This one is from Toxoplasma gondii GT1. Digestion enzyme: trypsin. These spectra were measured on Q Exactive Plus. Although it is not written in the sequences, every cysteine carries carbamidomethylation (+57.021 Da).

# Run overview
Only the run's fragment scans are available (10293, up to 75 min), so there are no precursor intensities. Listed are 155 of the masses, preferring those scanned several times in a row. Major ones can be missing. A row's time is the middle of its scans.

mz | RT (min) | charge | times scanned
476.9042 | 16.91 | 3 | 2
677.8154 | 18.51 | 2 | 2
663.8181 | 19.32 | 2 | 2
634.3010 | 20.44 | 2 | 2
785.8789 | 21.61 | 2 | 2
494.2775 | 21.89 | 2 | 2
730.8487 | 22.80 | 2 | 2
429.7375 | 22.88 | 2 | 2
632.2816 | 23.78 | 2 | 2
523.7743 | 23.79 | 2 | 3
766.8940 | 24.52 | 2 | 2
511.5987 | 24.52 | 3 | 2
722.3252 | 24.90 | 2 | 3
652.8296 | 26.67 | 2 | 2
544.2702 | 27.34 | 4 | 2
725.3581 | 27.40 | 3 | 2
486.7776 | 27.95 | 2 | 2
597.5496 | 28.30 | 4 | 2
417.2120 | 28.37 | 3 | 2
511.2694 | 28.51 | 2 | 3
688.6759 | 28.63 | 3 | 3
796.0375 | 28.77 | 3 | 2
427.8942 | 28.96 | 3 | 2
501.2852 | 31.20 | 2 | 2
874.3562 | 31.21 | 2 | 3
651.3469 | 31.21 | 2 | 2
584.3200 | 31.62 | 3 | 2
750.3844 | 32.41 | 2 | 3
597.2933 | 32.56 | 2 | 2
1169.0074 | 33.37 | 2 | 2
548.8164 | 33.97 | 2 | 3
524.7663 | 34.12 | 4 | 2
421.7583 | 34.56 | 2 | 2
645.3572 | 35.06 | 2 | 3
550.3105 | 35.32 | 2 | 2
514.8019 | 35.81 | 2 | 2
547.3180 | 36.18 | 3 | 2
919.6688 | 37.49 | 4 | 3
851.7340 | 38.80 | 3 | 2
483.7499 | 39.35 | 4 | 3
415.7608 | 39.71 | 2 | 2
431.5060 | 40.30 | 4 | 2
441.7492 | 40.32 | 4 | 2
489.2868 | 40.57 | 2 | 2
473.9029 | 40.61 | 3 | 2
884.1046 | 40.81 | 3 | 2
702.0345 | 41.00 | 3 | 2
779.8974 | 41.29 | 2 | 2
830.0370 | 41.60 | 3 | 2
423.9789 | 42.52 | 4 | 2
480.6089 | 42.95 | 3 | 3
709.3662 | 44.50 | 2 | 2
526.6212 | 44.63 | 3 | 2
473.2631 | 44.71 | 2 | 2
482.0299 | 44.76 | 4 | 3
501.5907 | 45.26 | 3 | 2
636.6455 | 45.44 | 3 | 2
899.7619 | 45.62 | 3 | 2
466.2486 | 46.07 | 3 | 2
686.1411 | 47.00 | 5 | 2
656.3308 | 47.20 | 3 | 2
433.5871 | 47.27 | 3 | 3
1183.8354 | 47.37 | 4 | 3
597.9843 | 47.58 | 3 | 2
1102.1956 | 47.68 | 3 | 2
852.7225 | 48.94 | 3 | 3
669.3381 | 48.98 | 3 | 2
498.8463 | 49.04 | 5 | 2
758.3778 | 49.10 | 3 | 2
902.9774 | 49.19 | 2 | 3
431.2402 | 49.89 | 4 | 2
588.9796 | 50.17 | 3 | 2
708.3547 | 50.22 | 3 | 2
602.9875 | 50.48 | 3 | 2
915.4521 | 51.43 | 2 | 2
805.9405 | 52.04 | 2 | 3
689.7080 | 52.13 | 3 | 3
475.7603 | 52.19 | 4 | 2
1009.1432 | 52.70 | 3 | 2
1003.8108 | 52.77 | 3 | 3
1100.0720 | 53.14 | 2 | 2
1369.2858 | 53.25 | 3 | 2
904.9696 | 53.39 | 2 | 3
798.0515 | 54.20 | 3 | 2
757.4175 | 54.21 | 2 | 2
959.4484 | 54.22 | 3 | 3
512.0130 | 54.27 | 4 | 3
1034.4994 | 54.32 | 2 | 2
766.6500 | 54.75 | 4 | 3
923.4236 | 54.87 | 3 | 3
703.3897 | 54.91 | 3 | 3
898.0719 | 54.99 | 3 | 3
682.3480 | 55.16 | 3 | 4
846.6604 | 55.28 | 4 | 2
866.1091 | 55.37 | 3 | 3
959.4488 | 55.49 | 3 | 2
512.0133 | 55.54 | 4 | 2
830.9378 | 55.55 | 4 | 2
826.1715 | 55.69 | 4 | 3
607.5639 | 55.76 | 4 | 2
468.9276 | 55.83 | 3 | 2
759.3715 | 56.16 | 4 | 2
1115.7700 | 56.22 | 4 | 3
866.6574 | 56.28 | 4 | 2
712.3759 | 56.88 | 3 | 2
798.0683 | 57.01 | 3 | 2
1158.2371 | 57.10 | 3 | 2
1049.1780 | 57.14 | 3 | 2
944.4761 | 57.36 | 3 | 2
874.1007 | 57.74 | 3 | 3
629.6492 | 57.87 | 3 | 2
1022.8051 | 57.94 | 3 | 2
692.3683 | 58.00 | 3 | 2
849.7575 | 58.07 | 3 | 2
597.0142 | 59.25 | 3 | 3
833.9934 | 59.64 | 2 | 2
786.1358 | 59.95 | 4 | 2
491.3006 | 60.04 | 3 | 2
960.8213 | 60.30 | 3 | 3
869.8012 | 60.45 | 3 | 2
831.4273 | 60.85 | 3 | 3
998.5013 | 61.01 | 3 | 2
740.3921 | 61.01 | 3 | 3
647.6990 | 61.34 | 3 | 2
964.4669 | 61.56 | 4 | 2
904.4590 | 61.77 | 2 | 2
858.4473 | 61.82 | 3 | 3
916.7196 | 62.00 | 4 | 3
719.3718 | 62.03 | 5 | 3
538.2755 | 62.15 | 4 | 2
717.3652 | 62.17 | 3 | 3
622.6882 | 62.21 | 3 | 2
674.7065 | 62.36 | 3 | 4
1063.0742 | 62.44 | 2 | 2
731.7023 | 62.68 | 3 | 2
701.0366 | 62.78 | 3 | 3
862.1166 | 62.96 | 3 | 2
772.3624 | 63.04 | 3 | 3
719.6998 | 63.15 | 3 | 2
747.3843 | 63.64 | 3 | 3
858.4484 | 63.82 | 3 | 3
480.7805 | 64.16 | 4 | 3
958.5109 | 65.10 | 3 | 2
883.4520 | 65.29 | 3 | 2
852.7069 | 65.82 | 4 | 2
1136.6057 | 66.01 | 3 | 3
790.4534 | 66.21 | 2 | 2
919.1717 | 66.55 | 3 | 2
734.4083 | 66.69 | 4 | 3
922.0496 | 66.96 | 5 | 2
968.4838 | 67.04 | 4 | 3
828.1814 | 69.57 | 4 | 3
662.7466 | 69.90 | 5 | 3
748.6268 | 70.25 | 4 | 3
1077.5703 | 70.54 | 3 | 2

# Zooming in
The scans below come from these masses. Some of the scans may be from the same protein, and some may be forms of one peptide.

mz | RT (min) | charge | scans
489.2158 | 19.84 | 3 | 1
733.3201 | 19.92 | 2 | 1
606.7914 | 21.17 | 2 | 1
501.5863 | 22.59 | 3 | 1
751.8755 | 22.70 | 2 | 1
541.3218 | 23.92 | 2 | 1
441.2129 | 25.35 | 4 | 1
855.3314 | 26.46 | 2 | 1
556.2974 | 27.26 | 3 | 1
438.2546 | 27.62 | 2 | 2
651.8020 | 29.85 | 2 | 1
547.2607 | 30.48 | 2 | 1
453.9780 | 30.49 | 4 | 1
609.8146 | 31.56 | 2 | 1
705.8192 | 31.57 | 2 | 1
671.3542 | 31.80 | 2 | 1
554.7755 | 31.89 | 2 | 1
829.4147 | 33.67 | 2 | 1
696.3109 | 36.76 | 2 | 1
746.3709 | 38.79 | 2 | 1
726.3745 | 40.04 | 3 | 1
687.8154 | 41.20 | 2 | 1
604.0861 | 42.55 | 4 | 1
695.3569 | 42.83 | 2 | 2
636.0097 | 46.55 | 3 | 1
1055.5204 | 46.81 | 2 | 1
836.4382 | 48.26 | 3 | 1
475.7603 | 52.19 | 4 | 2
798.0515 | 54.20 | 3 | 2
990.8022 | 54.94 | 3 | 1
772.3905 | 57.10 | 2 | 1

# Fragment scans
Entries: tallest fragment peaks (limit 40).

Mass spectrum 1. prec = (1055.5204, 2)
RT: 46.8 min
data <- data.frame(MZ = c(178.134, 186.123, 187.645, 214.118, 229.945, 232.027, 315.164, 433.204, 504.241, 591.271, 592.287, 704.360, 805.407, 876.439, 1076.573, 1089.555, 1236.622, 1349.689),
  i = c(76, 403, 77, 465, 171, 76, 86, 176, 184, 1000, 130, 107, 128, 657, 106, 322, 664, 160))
Fragment annotation:
433.204	y4
504.241	y5
591.271	y6
704.360	y7
805.407	y8
876.439	y9
1089.555	y11
1236.622	y12
1349.689	y13
214.118	b2
315.164	b3
186.123	a2
Candidate sequences:
1. NVTTSEEIFNVATISANGDK - 99%
From: Heat shock protein HSP60 (TGGT1_247550, A0A125YNH1)

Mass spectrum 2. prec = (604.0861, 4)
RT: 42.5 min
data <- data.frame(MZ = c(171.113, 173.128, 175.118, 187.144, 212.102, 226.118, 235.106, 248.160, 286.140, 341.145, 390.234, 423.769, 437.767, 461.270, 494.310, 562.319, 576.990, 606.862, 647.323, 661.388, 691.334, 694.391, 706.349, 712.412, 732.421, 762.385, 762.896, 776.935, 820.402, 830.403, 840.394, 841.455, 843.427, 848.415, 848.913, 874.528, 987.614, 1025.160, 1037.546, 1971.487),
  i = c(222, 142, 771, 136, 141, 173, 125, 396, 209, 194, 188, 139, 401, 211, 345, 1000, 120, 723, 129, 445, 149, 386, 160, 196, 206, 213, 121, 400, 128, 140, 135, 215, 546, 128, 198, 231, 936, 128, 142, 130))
Fragment annotation:
248.160	y2
390.234	y4
461.270	y5
562.319	y6
661.388	y7
732.421	y8
171.113	b2
874.528	b8
437.767	b8^2
987.614	b9
494.310	b9^2
606.862	b11^2
712.412	b13^2
776.935	b14^2
841.455	b15^2
212.102	int PN
226.118	int PQ
341.145	int PNE
Candidate sequences:
1. GIRPLISHIPQPNEEAVTAAATK - 99%
From: Glycerol-3-phosphate dehydrogenase (TGGT1_263730, A0A125YIL0)

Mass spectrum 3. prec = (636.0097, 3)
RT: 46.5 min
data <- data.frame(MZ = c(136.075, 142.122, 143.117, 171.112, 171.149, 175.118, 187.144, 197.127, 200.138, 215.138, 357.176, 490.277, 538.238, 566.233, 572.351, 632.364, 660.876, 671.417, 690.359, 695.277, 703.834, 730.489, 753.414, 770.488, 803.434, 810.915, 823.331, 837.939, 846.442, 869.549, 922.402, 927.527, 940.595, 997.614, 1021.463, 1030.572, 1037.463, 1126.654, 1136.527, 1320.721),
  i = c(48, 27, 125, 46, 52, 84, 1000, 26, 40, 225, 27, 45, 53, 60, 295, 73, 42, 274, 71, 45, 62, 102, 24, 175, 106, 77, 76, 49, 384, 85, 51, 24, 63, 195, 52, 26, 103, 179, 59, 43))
Fragment annotation:
175.118	y1
572.351	y5
671.417	y6
770.488	y7
869.549	y8
940.595	y9
997.614	y10
1126.654	y11
632.364	y12^2
1320.721	y13
660.876	y13^2
753.414	y15^2
810.915	y16^2
846.442	y17^2
215.138	b2
1037.463	b11
1136.527	b12
837.939	y17-17^2
197.127	b2-18
187.144	a2
143.117	int AV-28
171.112	int AV
Candidate sequences:
1. TIADNAGHEGAVVVGNLLR - 99%
From: Heat shock protein HSP60 (TGGT1_247550, A0A125YNH1)
Further peaks fit a co-eluting peptide: LENILAEPFAR [z=2] - b3 357.176, y4 490.277, y6 690.359, y7 803.434, y9 1030.572

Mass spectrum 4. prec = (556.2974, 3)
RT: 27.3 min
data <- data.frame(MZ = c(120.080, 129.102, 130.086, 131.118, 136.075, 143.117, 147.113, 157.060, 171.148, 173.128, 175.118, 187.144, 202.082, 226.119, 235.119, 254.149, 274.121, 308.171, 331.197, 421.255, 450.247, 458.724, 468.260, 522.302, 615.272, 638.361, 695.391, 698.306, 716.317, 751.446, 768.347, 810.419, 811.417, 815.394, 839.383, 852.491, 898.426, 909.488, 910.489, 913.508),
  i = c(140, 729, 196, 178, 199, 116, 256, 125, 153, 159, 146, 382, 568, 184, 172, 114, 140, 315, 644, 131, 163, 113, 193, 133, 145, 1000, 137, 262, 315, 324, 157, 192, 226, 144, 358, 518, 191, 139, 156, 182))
Fragment annotation:
147.113	y1
331.197	y3
468.260	y4
638.361	y6
751.446	y7
852.491	y8
615.272	b6
716.317	b7
815.394	b8
458.724	b9^2
129.102	y1-18
130.086	y1-17
450.247	y4-18
226.119	b2-18
698.306	b7-18
898.426	b9-18
235.119	int HP
308.171	int GIH
421.255	int IGIH
Candidate sequences:
1. DKANGETVTIGIHPSK - 99%
From: Ribosomal protein RPL26 (TGGT1_248390, A0A125YI79)

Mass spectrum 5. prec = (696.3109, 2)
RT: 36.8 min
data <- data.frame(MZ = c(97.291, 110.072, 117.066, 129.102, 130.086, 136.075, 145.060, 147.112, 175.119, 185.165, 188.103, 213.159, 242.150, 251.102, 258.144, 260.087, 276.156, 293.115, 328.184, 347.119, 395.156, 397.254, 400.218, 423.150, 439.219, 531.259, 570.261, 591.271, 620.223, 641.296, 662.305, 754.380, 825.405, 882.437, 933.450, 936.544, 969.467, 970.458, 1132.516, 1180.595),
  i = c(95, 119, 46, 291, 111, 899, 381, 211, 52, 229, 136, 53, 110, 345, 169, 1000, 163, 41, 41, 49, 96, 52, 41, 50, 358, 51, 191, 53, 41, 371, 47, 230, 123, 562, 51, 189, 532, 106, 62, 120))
Fragment annotation:
147.112	y1
276.156	y2
439.219	y3
570.261	y4
641.296	y5
754.380	y6
825.405	y7
882.437	y8
969.467	y9
1132.516	y10
145.060	b2
260.087	b3
423.150	b4
129.102	y1-18
130.086	y1-17
258.144	y2-18
620.223	b7-18
117.066	a2
395.156	a4
242.150	int GAI
251.102	int YS
293.115	int YE
136.075	immonium Y
Candidate sequences:
1. SGDYSGAIAMYEK - 99%
From: Hsp70-Hsp90 organising protein (TGGT1_252220, S7VVZ4)

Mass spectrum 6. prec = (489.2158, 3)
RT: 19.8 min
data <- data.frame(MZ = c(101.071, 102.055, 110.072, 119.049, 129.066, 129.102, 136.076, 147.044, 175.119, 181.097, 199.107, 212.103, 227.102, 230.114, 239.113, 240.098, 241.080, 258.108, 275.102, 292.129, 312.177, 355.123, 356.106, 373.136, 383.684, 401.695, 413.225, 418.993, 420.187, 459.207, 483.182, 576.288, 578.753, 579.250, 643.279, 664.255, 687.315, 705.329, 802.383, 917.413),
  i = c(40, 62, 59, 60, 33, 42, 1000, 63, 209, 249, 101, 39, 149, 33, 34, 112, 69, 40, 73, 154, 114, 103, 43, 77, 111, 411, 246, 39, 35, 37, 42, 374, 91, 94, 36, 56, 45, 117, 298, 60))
Fragment annotation:
175.119	y1
312.177	y2
413.225	y3
576.288	y4
705.329	y5
802.383	y6
401.695	y6^2
917.413	y7
459.207	y7^2
292.129	b2
420.187	b3
664.255	b5
687.315	y5-18
578.753	y9-18^2
579.250	y9-17^2
643.279	y10-17^2
275.102	b2-17
199.107	int PE-28
227.102	int PE
230.114	int QE-28
239.113	int TH
240.098	int QE-18
258.108	int QE
355.123	int QED-18
373.136	int QED
101.071	immonium Q
102.055	immonium E
110.072	immonium H
136.076	immonium Y
Candidate sequences:
1. YQQEDPEYTHR - 99%
From: Hsp70-Hsp90 organising protein (TGGT1_252220, S7VVZ4)

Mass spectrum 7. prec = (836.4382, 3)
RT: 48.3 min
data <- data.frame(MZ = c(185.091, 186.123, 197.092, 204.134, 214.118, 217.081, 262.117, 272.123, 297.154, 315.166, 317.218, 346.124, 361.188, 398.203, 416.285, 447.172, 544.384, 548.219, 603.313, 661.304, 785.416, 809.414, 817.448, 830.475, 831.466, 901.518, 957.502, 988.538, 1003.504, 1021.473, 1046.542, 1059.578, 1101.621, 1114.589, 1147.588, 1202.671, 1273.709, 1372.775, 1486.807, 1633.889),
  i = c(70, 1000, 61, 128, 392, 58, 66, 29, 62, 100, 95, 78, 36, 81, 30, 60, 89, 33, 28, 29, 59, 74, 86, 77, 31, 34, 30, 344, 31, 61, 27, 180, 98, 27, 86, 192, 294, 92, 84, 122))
Relative to scan 1, the neutral mass is about 397.27 Da heavier. The peaks in common include scan 1's b2 and b3. Moved by the same mass: scan 1's y4 to 830.475 (y8 here), y5 to 901.518 (y9 here), y6 to 988.538 (y10 here), y7 to 1101.621 (y11 here), y8 to 1202.671 (y12 here).
Fragment annotation:
204.134	y2
317.218	y3
416.285	y4
544.384	y5
830.475	y8
901.518	y9
988.538	y10
1101.621	y11
1202.671	y12
1273.709	y13
1372.775	y14
1486.807	y15
1633.889	y16
817.448	y16^2
1046.542	y20^2
1147.588	y22^2
214.118	b2
315.166	b3
1021.473	b9
197.092	b2-17
297.154	b3-18
398.203	b4-18
186.123	a2
217.081	int SE
262.117	int FN
346.124	int SEE
361.188	int FNV
447.172	int TSEE
Candidate sequences:
1. NVTTSEEIFNVATISANGDKVIGK - 99%
From: Heat shock protein HSP60 (TGGT1_247550, A0A125YNH1)

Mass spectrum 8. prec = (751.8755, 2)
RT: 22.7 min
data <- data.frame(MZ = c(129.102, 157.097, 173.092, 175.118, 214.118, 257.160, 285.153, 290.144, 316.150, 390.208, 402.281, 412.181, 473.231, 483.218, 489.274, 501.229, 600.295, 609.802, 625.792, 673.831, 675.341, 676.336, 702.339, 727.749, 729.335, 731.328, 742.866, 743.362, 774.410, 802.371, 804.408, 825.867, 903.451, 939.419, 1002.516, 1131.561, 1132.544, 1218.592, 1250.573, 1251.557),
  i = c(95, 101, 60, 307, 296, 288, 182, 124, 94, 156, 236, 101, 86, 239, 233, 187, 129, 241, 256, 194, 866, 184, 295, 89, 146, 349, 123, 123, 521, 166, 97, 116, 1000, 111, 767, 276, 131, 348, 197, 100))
Fragment annotation:
175.118	y1
290.144	y2
489.274	y4
675.341	y6
774.410	y7
903.451	y8
1002.516	y9
1131.561	y10
1218.592	y11
609.802	y11^2
673.831	y13^2
702.339	y14^2
157.097	b2
214.118	b3
285.153	b4
501.229	b6
600.295	b7
729.335	b8
483.218	b6-18
129.102	a2
257.160	a4
473.231	a6
742.866	precursor-18^2
743.362	precursor-17^2
316.150	int SEV
Candidate sequences:
1. VGGASEVEVGEAKDR - 99%
From: Heat shock protein HSP60 (TGGT1_247550, A0A125YNH1)

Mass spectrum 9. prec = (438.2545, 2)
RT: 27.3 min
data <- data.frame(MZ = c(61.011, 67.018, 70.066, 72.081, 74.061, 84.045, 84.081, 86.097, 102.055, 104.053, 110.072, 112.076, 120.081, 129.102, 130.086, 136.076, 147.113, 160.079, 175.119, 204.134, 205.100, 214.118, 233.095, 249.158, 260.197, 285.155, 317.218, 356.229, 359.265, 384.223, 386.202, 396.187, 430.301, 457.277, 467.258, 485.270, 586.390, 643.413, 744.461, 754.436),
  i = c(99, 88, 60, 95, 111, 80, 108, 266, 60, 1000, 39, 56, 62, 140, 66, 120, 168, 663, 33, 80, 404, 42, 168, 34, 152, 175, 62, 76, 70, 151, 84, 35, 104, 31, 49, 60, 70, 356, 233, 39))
Fragment annotation:
147.113	y1
260.197	y2
359.265	y3
430.301	y4
586.390	y6
643.413	y7
744.461	y8
233.095	b2
129.102	y1-18
130.086	y1-17
205.100	a2
214.118	int GGV
285.155	int GGVA
72.081	immonium V
74.061	immonium T
84.081	immonium K-17
86.097	immonium L/I
104.053	immonium M
Candidate sequences:
1. MTGGVAVIK - 99%
From: Heat shock protein HSP60 (TGGT1_247550, A0A125YNH1)

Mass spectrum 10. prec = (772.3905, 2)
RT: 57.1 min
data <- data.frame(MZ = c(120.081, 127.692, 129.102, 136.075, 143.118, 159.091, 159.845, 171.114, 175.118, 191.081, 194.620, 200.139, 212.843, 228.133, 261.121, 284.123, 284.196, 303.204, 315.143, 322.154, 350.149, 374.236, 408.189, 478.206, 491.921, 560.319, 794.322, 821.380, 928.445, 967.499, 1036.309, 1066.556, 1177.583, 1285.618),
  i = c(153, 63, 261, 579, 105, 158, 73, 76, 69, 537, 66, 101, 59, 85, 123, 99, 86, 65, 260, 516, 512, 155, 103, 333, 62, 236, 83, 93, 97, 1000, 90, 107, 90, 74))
Fragment annotation:
303.204	y3
374.236	y4
560.319	y5
967.499	y8
1066.556	y9
350.149	b2
478.206	b3
129.102	y1-18
1177.583	y10-17
322.154	a2
200.139	int QV-28
228.133	int QV
261.121	int PY
315.143	int WQ
408.189	int PYF
120.081	immonium F
136.075	immonium Y
159.091	immonium W
Candidate sequences:
1. YWQVPYFWAGVK - 99%
From: Glycerol-3-phosphate dehydrogenase (TGGT1_263730, A0A125YIL0)

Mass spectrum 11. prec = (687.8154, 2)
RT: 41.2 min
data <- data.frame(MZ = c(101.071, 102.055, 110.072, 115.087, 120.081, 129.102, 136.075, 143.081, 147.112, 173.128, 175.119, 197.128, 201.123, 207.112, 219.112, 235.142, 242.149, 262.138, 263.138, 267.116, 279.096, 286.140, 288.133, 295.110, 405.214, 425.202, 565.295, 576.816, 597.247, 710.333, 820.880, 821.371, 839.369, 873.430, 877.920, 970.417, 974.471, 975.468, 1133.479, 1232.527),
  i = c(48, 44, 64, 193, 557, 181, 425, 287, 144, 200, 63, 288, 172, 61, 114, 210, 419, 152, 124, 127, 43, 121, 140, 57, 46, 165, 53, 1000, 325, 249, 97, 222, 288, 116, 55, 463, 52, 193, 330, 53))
Fragment annotation:
147.112	y1
262.138	y2
425.202	y3
597.247	y5
710.333	y6
839.369	y7
970.417	y8
1133.479	y9
143.081	b2
242.149	b3
405.214	b4
129.102	y1-18
821.371	y7-18
115.087	a2
235.142	int VY-28
263.138	int VY
267.116	int YM-28
279.096	int DY
286.140	int LGD
295.110	int YM
102.055	immonium E
136.075	immonium Y
Candidate sequences:
1. AAVYMELGDYDK - 99%
From: Hsp70-Hsp90 organising protein (TGGT1_252220, S7VVZ4)

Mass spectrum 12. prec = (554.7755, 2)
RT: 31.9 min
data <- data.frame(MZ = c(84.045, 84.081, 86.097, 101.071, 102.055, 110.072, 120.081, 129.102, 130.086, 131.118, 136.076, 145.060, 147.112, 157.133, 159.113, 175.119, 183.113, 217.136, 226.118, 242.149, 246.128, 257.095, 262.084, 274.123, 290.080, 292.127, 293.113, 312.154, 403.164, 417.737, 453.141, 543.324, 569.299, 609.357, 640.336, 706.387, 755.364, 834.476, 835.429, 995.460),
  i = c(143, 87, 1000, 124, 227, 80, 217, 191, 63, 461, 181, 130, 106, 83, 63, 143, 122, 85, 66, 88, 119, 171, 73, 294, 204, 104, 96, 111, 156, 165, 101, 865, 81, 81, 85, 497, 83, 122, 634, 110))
Fragment annotation:
175.119	y1
543.324	y5
706.387	y6
835.429	y7
995.460	y8
274.123	b2
403.164	b3
246.128	a2
262.084	int CE-28
290.080	int CE
293.113	int EY
453.141	int CEY
84.045	immonium E-18
86.097	immonium L/I
102.055	immonium E
136.076	immonium Y
Candidate sequences:
1. LCEYPSALR - 99%
From: Hsp70-Hsp90 organising protein (TGGT1_252220, S7VVZ4)

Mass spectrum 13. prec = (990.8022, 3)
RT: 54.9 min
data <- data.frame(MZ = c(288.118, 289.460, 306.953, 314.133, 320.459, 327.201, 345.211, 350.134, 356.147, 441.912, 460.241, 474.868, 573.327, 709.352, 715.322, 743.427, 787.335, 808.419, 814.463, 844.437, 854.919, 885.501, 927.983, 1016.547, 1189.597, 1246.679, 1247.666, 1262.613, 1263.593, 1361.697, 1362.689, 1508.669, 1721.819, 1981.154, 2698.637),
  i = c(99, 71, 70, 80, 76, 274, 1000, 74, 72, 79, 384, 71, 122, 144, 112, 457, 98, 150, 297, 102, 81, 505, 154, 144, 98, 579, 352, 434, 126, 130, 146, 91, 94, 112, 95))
Fragment annotation:
345.211	y3
460.241	y4
573.327	y5
743.427	y7
814.463	y8
885.501	y9
1016.547	y10
1262.613	y12
1361.697	y13
327.201	y3-18
715.322	b14-17^2
288.118	a3
314.133	int DPT
350.134	int GEY
1362.689	y13+i
Candidate sequences:
1. EADPTKGFNAQTGEYVDMMAAGIIDPTK - 90%
From: Heat shock protein HSP60 (TGGT1_247550, A0A125YNH1)

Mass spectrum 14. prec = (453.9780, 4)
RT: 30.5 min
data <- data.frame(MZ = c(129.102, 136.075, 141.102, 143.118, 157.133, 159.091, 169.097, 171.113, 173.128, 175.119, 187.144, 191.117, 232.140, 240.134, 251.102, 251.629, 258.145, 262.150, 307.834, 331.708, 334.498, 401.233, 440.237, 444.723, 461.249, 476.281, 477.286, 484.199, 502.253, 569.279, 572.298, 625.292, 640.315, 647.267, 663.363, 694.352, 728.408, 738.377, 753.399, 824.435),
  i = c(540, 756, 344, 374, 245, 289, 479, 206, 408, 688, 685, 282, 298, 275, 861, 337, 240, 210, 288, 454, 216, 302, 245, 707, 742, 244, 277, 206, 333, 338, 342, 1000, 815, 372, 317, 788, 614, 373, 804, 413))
Fragment annotation:
175.119	y1
440.237	y3
569.279	y4
640.315	y5
753.399	y6
824.435	y7
461.249	y8^2
307.834	y8^3
258.145	b2
240.134	b2-18
484.199	b4-18
647.267	b5-18
136.075	immonium Y
Candidate sequences:
1. EKEDYINPALAEQHR - 99%
From: Hsp70-Hsp90 organising protein (TGGT1_252220, S7VVZ4)

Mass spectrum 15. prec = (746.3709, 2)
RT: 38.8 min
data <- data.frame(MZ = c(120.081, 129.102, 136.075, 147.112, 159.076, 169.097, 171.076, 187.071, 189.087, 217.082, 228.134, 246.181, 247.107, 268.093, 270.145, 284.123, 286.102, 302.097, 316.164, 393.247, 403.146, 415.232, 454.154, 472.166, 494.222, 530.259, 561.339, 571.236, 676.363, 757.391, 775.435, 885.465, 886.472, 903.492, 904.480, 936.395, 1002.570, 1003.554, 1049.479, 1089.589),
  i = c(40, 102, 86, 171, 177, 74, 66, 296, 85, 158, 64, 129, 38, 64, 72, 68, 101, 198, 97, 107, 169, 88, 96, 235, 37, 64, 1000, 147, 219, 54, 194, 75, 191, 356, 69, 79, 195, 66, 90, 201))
Fragment annotation:
147.112	y1
246.181	y2
393.247	y3
561.339	y5
676.363	y6
775.435	y7
903.492	y8
1002.570	y9
1089.589	y10
187.071	b2
302.097	b3
403.146	b4
129.102	y1-18
886.472	y8-17
472.166	b5-18
571.236	b6-18
159.076	a2
169.097	int PA
171.076	int TS-18
189.087	int TS
217.082	int DT
228.134	int VQ
284.123	int DPA
316.164	int PAF
415.232	int PAFV
120.081	immonium F
Candidate sequences:
1. DADTSVQVDPAFVK - 99%
From: Hsp70-Hsp90 organising protein (TGGT1_252220, S7VVZ4)

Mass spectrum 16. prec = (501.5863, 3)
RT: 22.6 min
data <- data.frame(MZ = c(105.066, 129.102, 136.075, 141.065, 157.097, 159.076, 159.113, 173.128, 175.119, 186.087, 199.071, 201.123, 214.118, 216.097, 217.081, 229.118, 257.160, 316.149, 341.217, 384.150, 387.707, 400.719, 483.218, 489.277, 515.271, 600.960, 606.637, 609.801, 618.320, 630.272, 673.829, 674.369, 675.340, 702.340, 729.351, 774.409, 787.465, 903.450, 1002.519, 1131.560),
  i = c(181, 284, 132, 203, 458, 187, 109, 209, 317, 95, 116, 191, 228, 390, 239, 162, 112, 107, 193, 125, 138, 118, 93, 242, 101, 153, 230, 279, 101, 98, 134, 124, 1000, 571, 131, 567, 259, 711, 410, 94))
Same neutral mass as scan 8, at another charge and at about the same time. Recurring here: scan 8's y6, y7, y8, y9, y10, y11^2, y13^2 and y14^2.
Fragment annotation:
175.119	y1
489.277	y4
618.320	y5
675.340	y6
774.409	y7
387.707	y7^2
903.450	y8
1002.519	y9
1131.560	y10
609.801	y11^2
673.829	y13^2
702.340	y14^2
157.097	b2
214.118	b3
483.218	b6-18
129.102	a2
141.065	int AS-18
159.076	int AS
186.087	int GGA
199.071	int SE-18
201.123	int EV-28
216.097	int GAS
217.081	int SE
229.118	int EV
316.149	int SEV
Candidate sequences:
1. VGGASEVEVGEAKDR - 99%
From: Heat shock protein HSP60 (TGGT1_247550, A0A125YNH1)

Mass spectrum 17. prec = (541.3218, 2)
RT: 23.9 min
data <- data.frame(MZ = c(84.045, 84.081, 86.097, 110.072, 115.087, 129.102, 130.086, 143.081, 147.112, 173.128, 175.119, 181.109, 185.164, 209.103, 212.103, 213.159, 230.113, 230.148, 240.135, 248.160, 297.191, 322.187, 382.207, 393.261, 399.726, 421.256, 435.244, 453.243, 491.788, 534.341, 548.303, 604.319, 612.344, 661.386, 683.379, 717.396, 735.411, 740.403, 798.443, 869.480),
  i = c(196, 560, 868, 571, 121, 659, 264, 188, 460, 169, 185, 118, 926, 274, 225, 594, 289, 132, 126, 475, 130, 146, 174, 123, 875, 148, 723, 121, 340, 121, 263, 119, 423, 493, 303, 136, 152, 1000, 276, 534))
Fragment annotation:
147.112	y1
248.160	y2
548.303	y5
661.386	y6
798.443	y7
399.726	y7^2
869.480	y8
435.244	y8^2
491.788	y9^2
213.159	b2
421.256	b4
534.341	b5
735.411	b7
129.102	y1-18
130.086	y1-17
230.148	y2-18
717.396	b7-18
185.164	a2
393.261	a4
181.109	int AH-28
209.103	int AH
322.187	int LAH
84.081	immonium K-17
86.097	immonium L/I
110.072	immonium H
Candidate sequences:
1. VLAHLNSVTK - 99%
From: Heat shock protein HSP60 (TGGT1_247550, A0A125YNH1)

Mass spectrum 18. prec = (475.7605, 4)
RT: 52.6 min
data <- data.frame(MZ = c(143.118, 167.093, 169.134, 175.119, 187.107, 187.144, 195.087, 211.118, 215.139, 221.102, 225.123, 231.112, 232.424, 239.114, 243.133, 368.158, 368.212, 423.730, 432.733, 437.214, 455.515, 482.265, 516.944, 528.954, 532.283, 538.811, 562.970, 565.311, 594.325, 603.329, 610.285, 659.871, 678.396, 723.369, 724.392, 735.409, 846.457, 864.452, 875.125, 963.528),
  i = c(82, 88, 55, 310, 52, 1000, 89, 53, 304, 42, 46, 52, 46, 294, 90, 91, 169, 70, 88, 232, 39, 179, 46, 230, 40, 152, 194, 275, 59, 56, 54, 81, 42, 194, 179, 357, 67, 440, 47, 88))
Fragment annotation:
175.119	y1
437.214	y3
565.311	y4
678.396	y5
735.409	y6
368.212	y6^2
864.452	y7
432.733	y7^2
963.528	y8
482.265	y8^2
538.811	y9^2
603.329	y10^2
659.871	y11^2
724.392	y12^2
528.954	y13^3
215.139	b2
846.457	y7-18
423.730	y7-18^2
594.325	y10-18^2
187.144	a2
211.118	int TH-28
221.102	int TH-18
225.123	int EL-18
239.114	int TH
243.133	int EL
368.158	int THE
Candidate sequences:
1. TLTHELELVEGLKFDR - 99%
From: Heat shock protein HSP60 (TGGT1_247550, A0A125YNH1)

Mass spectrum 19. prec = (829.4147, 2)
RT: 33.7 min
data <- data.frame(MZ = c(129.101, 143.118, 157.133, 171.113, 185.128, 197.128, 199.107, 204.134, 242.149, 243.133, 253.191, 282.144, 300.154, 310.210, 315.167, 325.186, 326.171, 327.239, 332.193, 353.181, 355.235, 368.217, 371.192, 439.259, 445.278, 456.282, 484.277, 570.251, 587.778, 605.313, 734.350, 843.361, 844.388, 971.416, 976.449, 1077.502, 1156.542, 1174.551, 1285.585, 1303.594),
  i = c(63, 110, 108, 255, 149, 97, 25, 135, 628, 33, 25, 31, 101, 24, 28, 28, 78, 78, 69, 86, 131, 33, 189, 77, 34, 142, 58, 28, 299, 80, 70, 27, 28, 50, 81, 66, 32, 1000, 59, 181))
Fragment annotation:
204.134	y2
332.193	y3
445.278	y4
605.313	y5
734.350	y6
976.449	y8
1077.502	y9
1174.551	y10
587.778	y10^2
1303.594	y11
171.113	b2
242.149	b3
355.235	b4
484.277	b5
129.101	y1-18
315.167	y3-17
844.388	y7-18
1156.542	y10-18
1285.585	y11-18
143.118	a2
327.239	a4
456.282	a5
157.133	int LA-28
185.128	int LA
199.107	int PT
243.133	int LE
570.251	int PTNQE
Candidate sequences:
1. GLALEPTNQECIQGK - 99%
From: Hsp70-Hsp90 organising protein (TGGT1_252220, S7VVZ4)

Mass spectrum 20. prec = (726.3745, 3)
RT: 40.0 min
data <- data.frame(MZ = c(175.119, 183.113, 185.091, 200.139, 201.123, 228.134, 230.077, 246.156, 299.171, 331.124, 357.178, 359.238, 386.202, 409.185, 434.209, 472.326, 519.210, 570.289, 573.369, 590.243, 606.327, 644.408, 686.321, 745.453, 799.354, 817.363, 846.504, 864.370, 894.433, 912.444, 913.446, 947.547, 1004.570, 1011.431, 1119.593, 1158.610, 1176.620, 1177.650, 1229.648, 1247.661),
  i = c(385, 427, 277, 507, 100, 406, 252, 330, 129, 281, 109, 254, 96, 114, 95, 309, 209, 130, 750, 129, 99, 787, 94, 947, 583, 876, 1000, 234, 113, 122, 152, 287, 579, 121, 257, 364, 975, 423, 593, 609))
Fragment annotation:
175.119	y1
246.156	y2
359.238	y3
472.326	y4
573.369	y5
644.408	y6
745.453	y7
846.504	y8
947.547	y9
1004.570	y10
1119.593	y11
1176.620	y12
1247.661	y13
228.134	b2
299.171	b3
386.202	b4
817.363	b8
1158.610	y12-18
1229.648	y13-18
570.289	b6-18
799.354	b8-18
912.444	b9-18
200.139	a2
230.077	int ND
331.124	int TND
357.178	int DIAG
Candidate sequences:
1. QVASTTNDIAGDGTTTATLLAR - 99%
From: Heat shock protein HSP60 (TGGT1_247550, A0A125YNH1)

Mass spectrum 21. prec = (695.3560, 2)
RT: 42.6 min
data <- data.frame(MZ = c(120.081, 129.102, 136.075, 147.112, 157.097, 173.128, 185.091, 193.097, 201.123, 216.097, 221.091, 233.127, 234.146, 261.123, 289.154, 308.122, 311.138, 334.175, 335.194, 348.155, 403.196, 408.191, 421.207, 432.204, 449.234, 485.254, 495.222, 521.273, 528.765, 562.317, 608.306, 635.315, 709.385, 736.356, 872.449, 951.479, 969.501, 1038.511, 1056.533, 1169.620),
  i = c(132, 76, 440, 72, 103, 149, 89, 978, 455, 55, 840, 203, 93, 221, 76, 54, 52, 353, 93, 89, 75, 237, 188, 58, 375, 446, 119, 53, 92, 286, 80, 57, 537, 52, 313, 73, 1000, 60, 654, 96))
Fragment annotation:
147.112	y1
234.146	y2
449.234	y4
562.317	y5
709.385	y6
872.449	y7
969.501	y8
485.254	y8^2
1056.533	y9
528.765	y9^2
1169.620	y10
221.091	b2
334.175	b3
421.207	b4
129.102	y1-18
432.204	y4-17
403.196	b4-18
193.097	a2
157.097	int SP-28
173.128	int IS-28
185.091	int SP
201.123	int IS
216.097	int TN
233.127	int PY-28
261.123	int PY
311.138	int YF
348.155	int SPY
408.191	int PYF
495.222	int SPYF
521.273	int PYFI
120.081	immonium F
136.075	immonium Y
Candidate sequences:
1. GYISPYFITNSK - 99%
From: Heat shock protein HSP60 (TGGT1_247550, A0A125YNH1)

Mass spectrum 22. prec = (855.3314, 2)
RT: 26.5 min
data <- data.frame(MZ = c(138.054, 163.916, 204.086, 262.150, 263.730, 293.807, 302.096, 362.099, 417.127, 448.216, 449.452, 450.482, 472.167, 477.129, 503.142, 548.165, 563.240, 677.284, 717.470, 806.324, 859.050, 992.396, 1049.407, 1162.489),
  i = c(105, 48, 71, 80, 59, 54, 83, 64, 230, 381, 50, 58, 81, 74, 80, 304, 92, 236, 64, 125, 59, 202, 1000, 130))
Fragment annotation: -
Candidate sequences: none found

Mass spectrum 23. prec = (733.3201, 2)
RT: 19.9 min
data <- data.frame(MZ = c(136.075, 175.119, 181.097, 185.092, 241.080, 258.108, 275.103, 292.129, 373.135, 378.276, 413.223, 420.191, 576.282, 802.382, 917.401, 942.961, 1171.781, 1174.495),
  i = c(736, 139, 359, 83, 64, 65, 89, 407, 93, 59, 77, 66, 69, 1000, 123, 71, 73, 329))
The same neutral mass as scan 6, at another charge and at about the same time. Recurring here: that scan's b2, b3, y1, y3, y4, y6 and y7.
Fragment annotation:
175.119	y1
413.223	y3
576.282	y4
802.382	y6
917.401	y7
1174.495	y9
292.129	b2
420.191	b3
275.103	b2-17
258.108	int QE
373.135	int QED
136.075	immonium Y
Candidate sequences:
1. YQQEDPEYTHR - 99%
From: Hsp70-Hsp90 organising protein (TGGT1_252220, S7VVZ4)

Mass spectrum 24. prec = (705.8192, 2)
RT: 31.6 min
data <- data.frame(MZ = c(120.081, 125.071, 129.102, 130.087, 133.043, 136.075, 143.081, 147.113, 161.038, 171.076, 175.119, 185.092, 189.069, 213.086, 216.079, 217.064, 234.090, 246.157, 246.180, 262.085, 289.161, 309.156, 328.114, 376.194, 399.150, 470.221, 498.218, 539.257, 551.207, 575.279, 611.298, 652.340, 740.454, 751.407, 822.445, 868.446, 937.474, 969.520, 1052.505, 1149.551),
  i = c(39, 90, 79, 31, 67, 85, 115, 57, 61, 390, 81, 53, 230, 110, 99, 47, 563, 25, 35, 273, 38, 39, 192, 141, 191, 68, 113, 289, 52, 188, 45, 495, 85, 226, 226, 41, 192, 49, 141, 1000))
Fragment annotation:
175.119	y1
289.161	y2
376.194	y3
539.257	y4
652.340	y5
751.407	y6
822.445	y7
937.474	y8
1052.505	y9
1149.551	y10
575.279	y10^2
262.085	b2
133.043	a1
234.090	a2
185.092	int PD-28
213.086	int PD
328.114	int PDD
399.150	int PDDA
498.218	int PDDAV
611.298	int PDDAVL
136.075	immonium Y
Candidate sequences:
1. CTPDDAVLYSNR - 99%
From: Hsp70-Hsp90 organising protein (TGGT1_252220, S7VVZ4)

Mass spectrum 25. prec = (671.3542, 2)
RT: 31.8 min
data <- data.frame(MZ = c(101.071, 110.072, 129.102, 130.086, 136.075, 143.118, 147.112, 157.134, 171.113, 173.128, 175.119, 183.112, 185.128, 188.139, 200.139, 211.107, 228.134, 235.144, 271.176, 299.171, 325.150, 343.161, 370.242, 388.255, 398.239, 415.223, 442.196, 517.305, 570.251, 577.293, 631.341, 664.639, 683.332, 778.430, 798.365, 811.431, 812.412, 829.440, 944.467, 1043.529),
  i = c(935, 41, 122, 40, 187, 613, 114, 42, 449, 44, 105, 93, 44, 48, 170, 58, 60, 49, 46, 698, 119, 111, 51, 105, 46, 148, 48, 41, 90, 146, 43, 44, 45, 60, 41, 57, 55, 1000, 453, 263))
Fragment annotation:
147.112	y1
388.255	y3
631.341	y5
829.440	y7
415.223	y7^2
944.467	y8
1043.529	y9
171.113	b2
299.171	b3
398.239	b4
129.102	y1-18
130.086	y1-17
370.242	y3-18
811.431	y7-18
812.412	y7-17
577.293	y10-18^2
143.118	a2
271.176	a3
200.139	int QV-28
228.134	int QV
343.161	int QVD
442.196	int PTNE
570.251	int PTNEQ
683.332	int PTNEQL
101.071	immonium Q
Candidate sequences:
1. GLQVDPTNEQLK - 99%
From: Hsp70-Hsp90 organising protein (TGGT1_252220, S7VVZ4)

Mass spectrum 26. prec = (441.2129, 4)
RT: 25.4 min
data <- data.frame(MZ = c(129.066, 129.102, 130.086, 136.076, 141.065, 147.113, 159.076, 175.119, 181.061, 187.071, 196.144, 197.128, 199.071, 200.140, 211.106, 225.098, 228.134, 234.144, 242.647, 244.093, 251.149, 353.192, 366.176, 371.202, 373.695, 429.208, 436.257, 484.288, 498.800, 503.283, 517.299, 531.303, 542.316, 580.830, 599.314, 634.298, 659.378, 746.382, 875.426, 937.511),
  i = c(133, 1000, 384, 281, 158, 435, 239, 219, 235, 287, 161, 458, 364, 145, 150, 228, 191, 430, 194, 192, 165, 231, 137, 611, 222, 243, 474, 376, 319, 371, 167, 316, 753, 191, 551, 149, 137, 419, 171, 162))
Fragment annotation:
147.113	y1
234.144	y2
371.202	y3
484.288	y4
242.647	y4^2
599.314	y5
746.382	y6
373.695	y6^2
875.426	y7
228.134	b2
129.102	y1-18
130.086	y1-17
353.192	y3-18
429.208	y7-18^2
211.106	b2-17
200.140	a2
366.176	int DIH
Candidate sequences:
1. VQDKETGEEFDIHSK - 99%
From: Glycerol-3-phosphate dehydrogenase (TGGT1_263730, A0A125YIL0)

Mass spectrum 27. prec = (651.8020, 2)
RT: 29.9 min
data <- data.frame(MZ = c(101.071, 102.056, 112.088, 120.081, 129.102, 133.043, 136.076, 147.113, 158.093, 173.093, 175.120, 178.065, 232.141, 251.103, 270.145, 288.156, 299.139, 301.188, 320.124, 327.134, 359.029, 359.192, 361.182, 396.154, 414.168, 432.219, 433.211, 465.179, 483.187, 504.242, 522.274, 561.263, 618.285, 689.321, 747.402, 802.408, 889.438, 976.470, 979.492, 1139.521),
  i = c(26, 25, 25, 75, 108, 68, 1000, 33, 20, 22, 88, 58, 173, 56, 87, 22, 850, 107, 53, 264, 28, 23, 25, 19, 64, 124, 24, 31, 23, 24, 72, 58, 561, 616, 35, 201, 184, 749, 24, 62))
Fragment annotation:
175.120	y1
232.141	y2
361.182	y3
432.219	y4
561.263	y5
618.285	y6
689.321	y7
802.408	y8
889.438	y9
976.470	y10
327.134	b2
414.168	b3
158.093	y1-17
396.154	b3-18
483.187	b4-18
299.139	a2
251.103	int YS
270.145	int SSL-18
288.156	int SSL
359.192	int SSLA
102.056	immonium E
112.088	immonium R-17
136.076	immonium Y
Candidate sequences:
1. YYSSLAGEAEGR - 99%
From: Glycerol-3-phosphate dehydrogenase (TGGT1_263730, A0A125YIL0)

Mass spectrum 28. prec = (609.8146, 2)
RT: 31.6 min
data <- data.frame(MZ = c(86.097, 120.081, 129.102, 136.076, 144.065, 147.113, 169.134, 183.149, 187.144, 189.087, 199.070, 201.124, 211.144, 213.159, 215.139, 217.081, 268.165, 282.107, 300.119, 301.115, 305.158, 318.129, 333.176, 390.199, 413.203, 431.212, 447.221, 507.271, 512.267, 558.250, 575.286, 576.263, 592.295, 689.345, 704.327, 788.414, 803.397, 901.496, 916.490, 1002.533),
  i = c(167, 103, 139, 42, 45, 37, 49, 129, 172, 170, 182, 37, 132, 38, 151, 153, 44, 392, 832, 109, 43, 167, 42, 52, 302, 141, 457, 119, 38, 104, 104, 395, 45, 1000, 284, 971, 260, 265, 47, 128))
Fragment annotation:
147.113	y1
333.176	y3
390.199	y4
447.221	y5
576.263	y6
689.345	y7
788.414	y8
901.496	y9
1002.533	y10
217.081	b2
318.129	b3
431.212	b4
129.102	y1-18
558.250	y6-18
199.070	b2-18
300.119	b3-18
413.203	b4-18
512.267	b5-18
189.087	a2
187.144	int TL-28
213.159	int LV
215.139	int TL
301.115	int EGGG
86.097	immonium L/I
Candidate sequences:
1. DTTLVIEGGGEK - 99%
From: Heat shock protein HSP60 (TGGT1_247550, A0A125YNH1)

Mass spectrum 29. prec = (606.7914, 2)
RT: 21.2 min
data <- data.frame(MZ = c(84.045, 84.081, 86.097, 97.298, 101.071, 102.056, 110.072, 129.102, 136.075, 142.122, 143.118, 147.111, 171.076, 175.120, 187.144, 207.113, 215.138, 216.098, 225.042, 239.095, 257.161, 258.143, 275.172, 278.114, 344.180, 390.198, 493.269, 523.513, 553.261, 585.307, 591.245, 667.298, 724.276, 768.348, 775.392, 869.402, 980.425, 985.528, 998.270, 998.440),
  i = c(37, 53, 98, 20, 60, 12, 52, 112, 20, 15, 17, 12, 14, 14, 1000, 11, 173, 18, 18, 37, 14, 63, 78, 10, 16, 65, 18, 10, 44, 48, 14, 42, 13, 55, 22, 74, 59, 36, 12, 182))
Fragment annotation:
147.111	y1
275.172	y2
390.198	y3
553.261	y4
667.298	y5
768.348	y6
869.402	y7
998.440	y8
215.138	b2
344.180	b3
129.102	y1-18
257.161	y2-18
258.143	y2-17
980.425	y8-18
187.144	a2
216.098	int TN
278.114	int NY
84.045	immonium E-18
84.081	immonium K-17
86.097	immonium L/I
101.071	immonium Q
102.056	immonium E
136.075	immonium Y
Candidate sequences:
1. TIETTNYDQK - 99%
From: Heat shock protein HSP60 (TGGT1_247550, A0A125YNH1)

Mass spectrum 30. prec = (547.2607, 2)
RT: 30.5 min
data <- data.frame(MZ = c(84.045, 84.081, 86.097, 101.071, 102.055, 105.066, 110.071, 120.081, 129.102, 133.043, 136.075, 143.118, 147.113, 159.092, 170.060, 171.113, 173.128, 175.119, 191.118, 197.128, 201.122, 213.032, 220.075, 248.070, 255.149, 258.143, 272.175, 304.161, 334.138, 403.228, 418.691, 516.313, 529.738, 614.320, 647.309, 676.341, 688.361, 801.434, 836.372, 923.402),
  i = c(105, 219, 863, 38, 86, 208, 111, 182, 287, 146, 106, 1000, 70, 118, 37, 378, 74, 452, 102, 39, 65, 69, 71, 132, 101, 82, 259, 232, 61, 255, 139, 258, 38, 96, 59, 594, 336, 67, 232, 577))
Fragment annotation:
175.119	y1
304.161	y2
403.228	y3
516.313	y4
676.341	y5
836.372	y6
418.691	y6^2
923.402	y7
171.113	b2
258.143	b3
143.118	a2
173.128	int LS-28
201.122	int LS
220.075	int SC-28
248.070	int SC
84.045	immonium E-18
86.097	immonium L/I
102.055	immonium E
133.043	immonium C(cam)
Candidate sequences:
1. GLSCCLVER - 99%
From: Glycerol-3-phosphate dehydrogenase (TGGT1_263730, A0A125YIL0)

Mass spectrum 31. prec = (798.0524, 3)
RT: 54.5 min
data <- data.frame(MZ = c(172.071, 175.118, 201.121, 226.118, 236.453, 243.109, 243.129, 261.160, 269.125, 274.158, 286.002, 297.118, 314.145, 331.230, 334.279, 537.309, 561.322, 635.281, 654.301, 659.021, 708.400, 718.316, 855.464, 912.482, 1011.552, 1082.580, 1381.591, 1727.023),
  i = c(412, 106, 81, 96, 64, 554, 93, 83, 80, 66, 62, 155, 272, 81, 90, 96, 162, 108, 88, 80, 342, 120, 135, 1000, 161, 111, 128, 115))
Fragment annotation:
331.230	y3
561.322	y5
708.400	y6
855.464	y7
912.482	y8
1011.552	y9
1082.580	y10
172.071	b2
243.109	b3
314.145	b4
718.316	b7
1381.591	b13
297.118	b4-17
Candidate sequences:
1. GNAAFQEGKYEDAVGFFTEAIK - 99%
From: Hsp70-Hsp90 organising protein (TGGT1_252220, S7VVZ4)

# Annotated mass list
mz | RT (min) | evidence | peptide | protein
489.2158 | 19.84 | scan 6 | YQQEDPEYTHR | Hsp70-Hsp90 organising protein (S7VVZ4)
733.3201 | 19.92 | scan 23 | YQQEDPEYTHR | Hsp70-Hsp90 organising protein (S7VVZ4)
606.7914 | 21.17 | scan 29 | TIETTNYDQK | Heat shock protein HSP60 (A0A125YNH1)
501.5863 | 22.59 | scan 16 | VGGASEVEVGEAKDR | Heat shock protein HSP60 (A0A125YNH1)
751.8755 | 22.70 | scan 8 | VGGASEVEVGEAKDR | Heat shock protein HSP60 (A0A125YNH1)
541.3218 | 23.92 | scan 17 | VLAHLNSVTK | Heat shock protein HSP60 (A0A125YNH1)
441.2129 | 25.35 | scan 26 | VQDKETGEEFDIHSK | Glycerol-3-phosphate dehydrogenase (A0A125YIL0)
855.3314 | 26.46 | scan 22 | no label | -
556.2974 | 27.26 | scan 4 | DKANGETVTIGIHPSK | Ribosomal protein RPL26 (A0A125YI79)
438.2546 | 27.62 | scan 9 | MTGGVAVIK | Heat shock protein HSP60 (A0A125YNH1)
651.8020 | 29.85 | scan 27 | YYSSLAGEAEGR | Glycerol-3-phosphate dehydrogenase (A0A125YIL0)
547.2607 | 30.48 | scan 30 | GLSCCLVER | Glycerol-3-phosphate dehydrogenase (A0A125YIL0)
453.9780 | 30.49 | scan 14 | EKEDYINPALAEQHR | Hsp70-Hsp90 organising protein (S7VVZ4)
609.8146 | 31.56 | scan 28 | DTTLVIEGGGEK | Heat shock protein HSP60 (A0A125YNH1)
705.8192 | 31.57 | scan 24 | CTPDDAVLYSNR | Hsp70-Hsp90 organising protein (S7VVZ4)
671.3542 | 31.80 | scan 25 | GLQVDPTNEQLK | Hsp70-Hsp90 organising protein (S7VVZ4)
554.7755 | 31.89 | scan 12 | LCEYPSALR | Hsp70-Hsp90 organising protein (S7VVZ4)
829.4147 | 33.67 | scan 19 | GLALEPTNQECIQGK | Hsp70-Hsp90 organising protein (S7VVZ4)
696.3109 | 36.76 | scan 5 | SGDYSGAIAMYEK | Hsp70-Hsp90 organising protein (S7VVZ4)
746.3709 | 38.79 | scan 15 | DADTSVQVDPAFVK | Hsp70-Hsp90 organising protein (S7VVZ4)
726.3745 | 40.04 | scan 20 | QVASTTNDIAGDGTTTATLLAR | Heat shock protein HSP60 (A0A125YNH1)
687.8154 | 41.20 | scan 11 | AAVYMELGDYDK | Hsp70-Hsp90 organising protein (S7VVZ4)
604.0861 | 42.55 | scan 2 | GIRPLISHIPQPNEEAVTAAATK | Glycerol-3-phosphate dehydrogenase (A0A125YIL0)
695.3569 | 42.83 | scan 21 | GYISPYFITNSK | Heat shock protein HSP60 (A0A125YNH1)
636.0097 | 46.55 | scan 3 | TIADNAGHEGAVVVGNLLR | Heat shock protein HSP60 (A0A125YNH1)
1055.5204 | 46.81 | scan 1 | NVTTSEEIFNVATISANGDK | Heat shock protein HSP60 (A0A125YNH1)
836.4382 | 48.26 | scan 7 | NVTTSEEIFNVATISANGDKVIGK | Heat shock protein HSP60 (A0A125YNH1)
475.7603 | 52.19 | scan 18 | TLTHELELVEGLKFDR | Heat shock protein HSP60 (A0A125YNH1)
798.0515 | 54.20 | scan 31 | GNAAFQEGKYEDAVGFFTEAIK | Hsp70-Hsp90 organising protein (S7VVZ4)
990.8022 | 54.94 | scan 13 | EADPTKGFNAQTGEYVDMMAAGIIDPTK | Heat shock protein HSP60 (A0A125YNH1)
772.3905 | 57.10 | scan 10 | YWQVPYFWAGVK | Glycerol-3-phosphate dehydrogenase (A0A125YIL0)

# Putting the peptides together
- Scans 1, 3, 7, 8, 9, 13, 16, 17, 18, 20, 21, 28 and 29: 12 peptides of Heat shock protein HSP60 (TGGT1_247550, A0A125YNH1). These scans cover residues 98-119, 149-182, 204-231, 352-363, 396-419, 452-461 and 477-523 of its 575 residues.
- Scans 2, 10, 26, 27 and 30: 5 peptides of Glycerol-3-phosphate dehydrogenase (TGGT1_263730, A0A125YIL0). These scans cover residues 41-52, 94-102, 169-180, 279-293 and 410-432 of its 653 residues.
- Scans 5, 6, 11, 12, 14, 15, 19, 23, 24, 25 and 31: 10 peptides of Hsp70-Hsp90 organising protein (TGGT1_252220, S7VVZ4). These scans cover residues 14-47, 101-112, 147-157, 285-296, 332-344, 369-383, 426-448 and 473-487 of its 565 residues.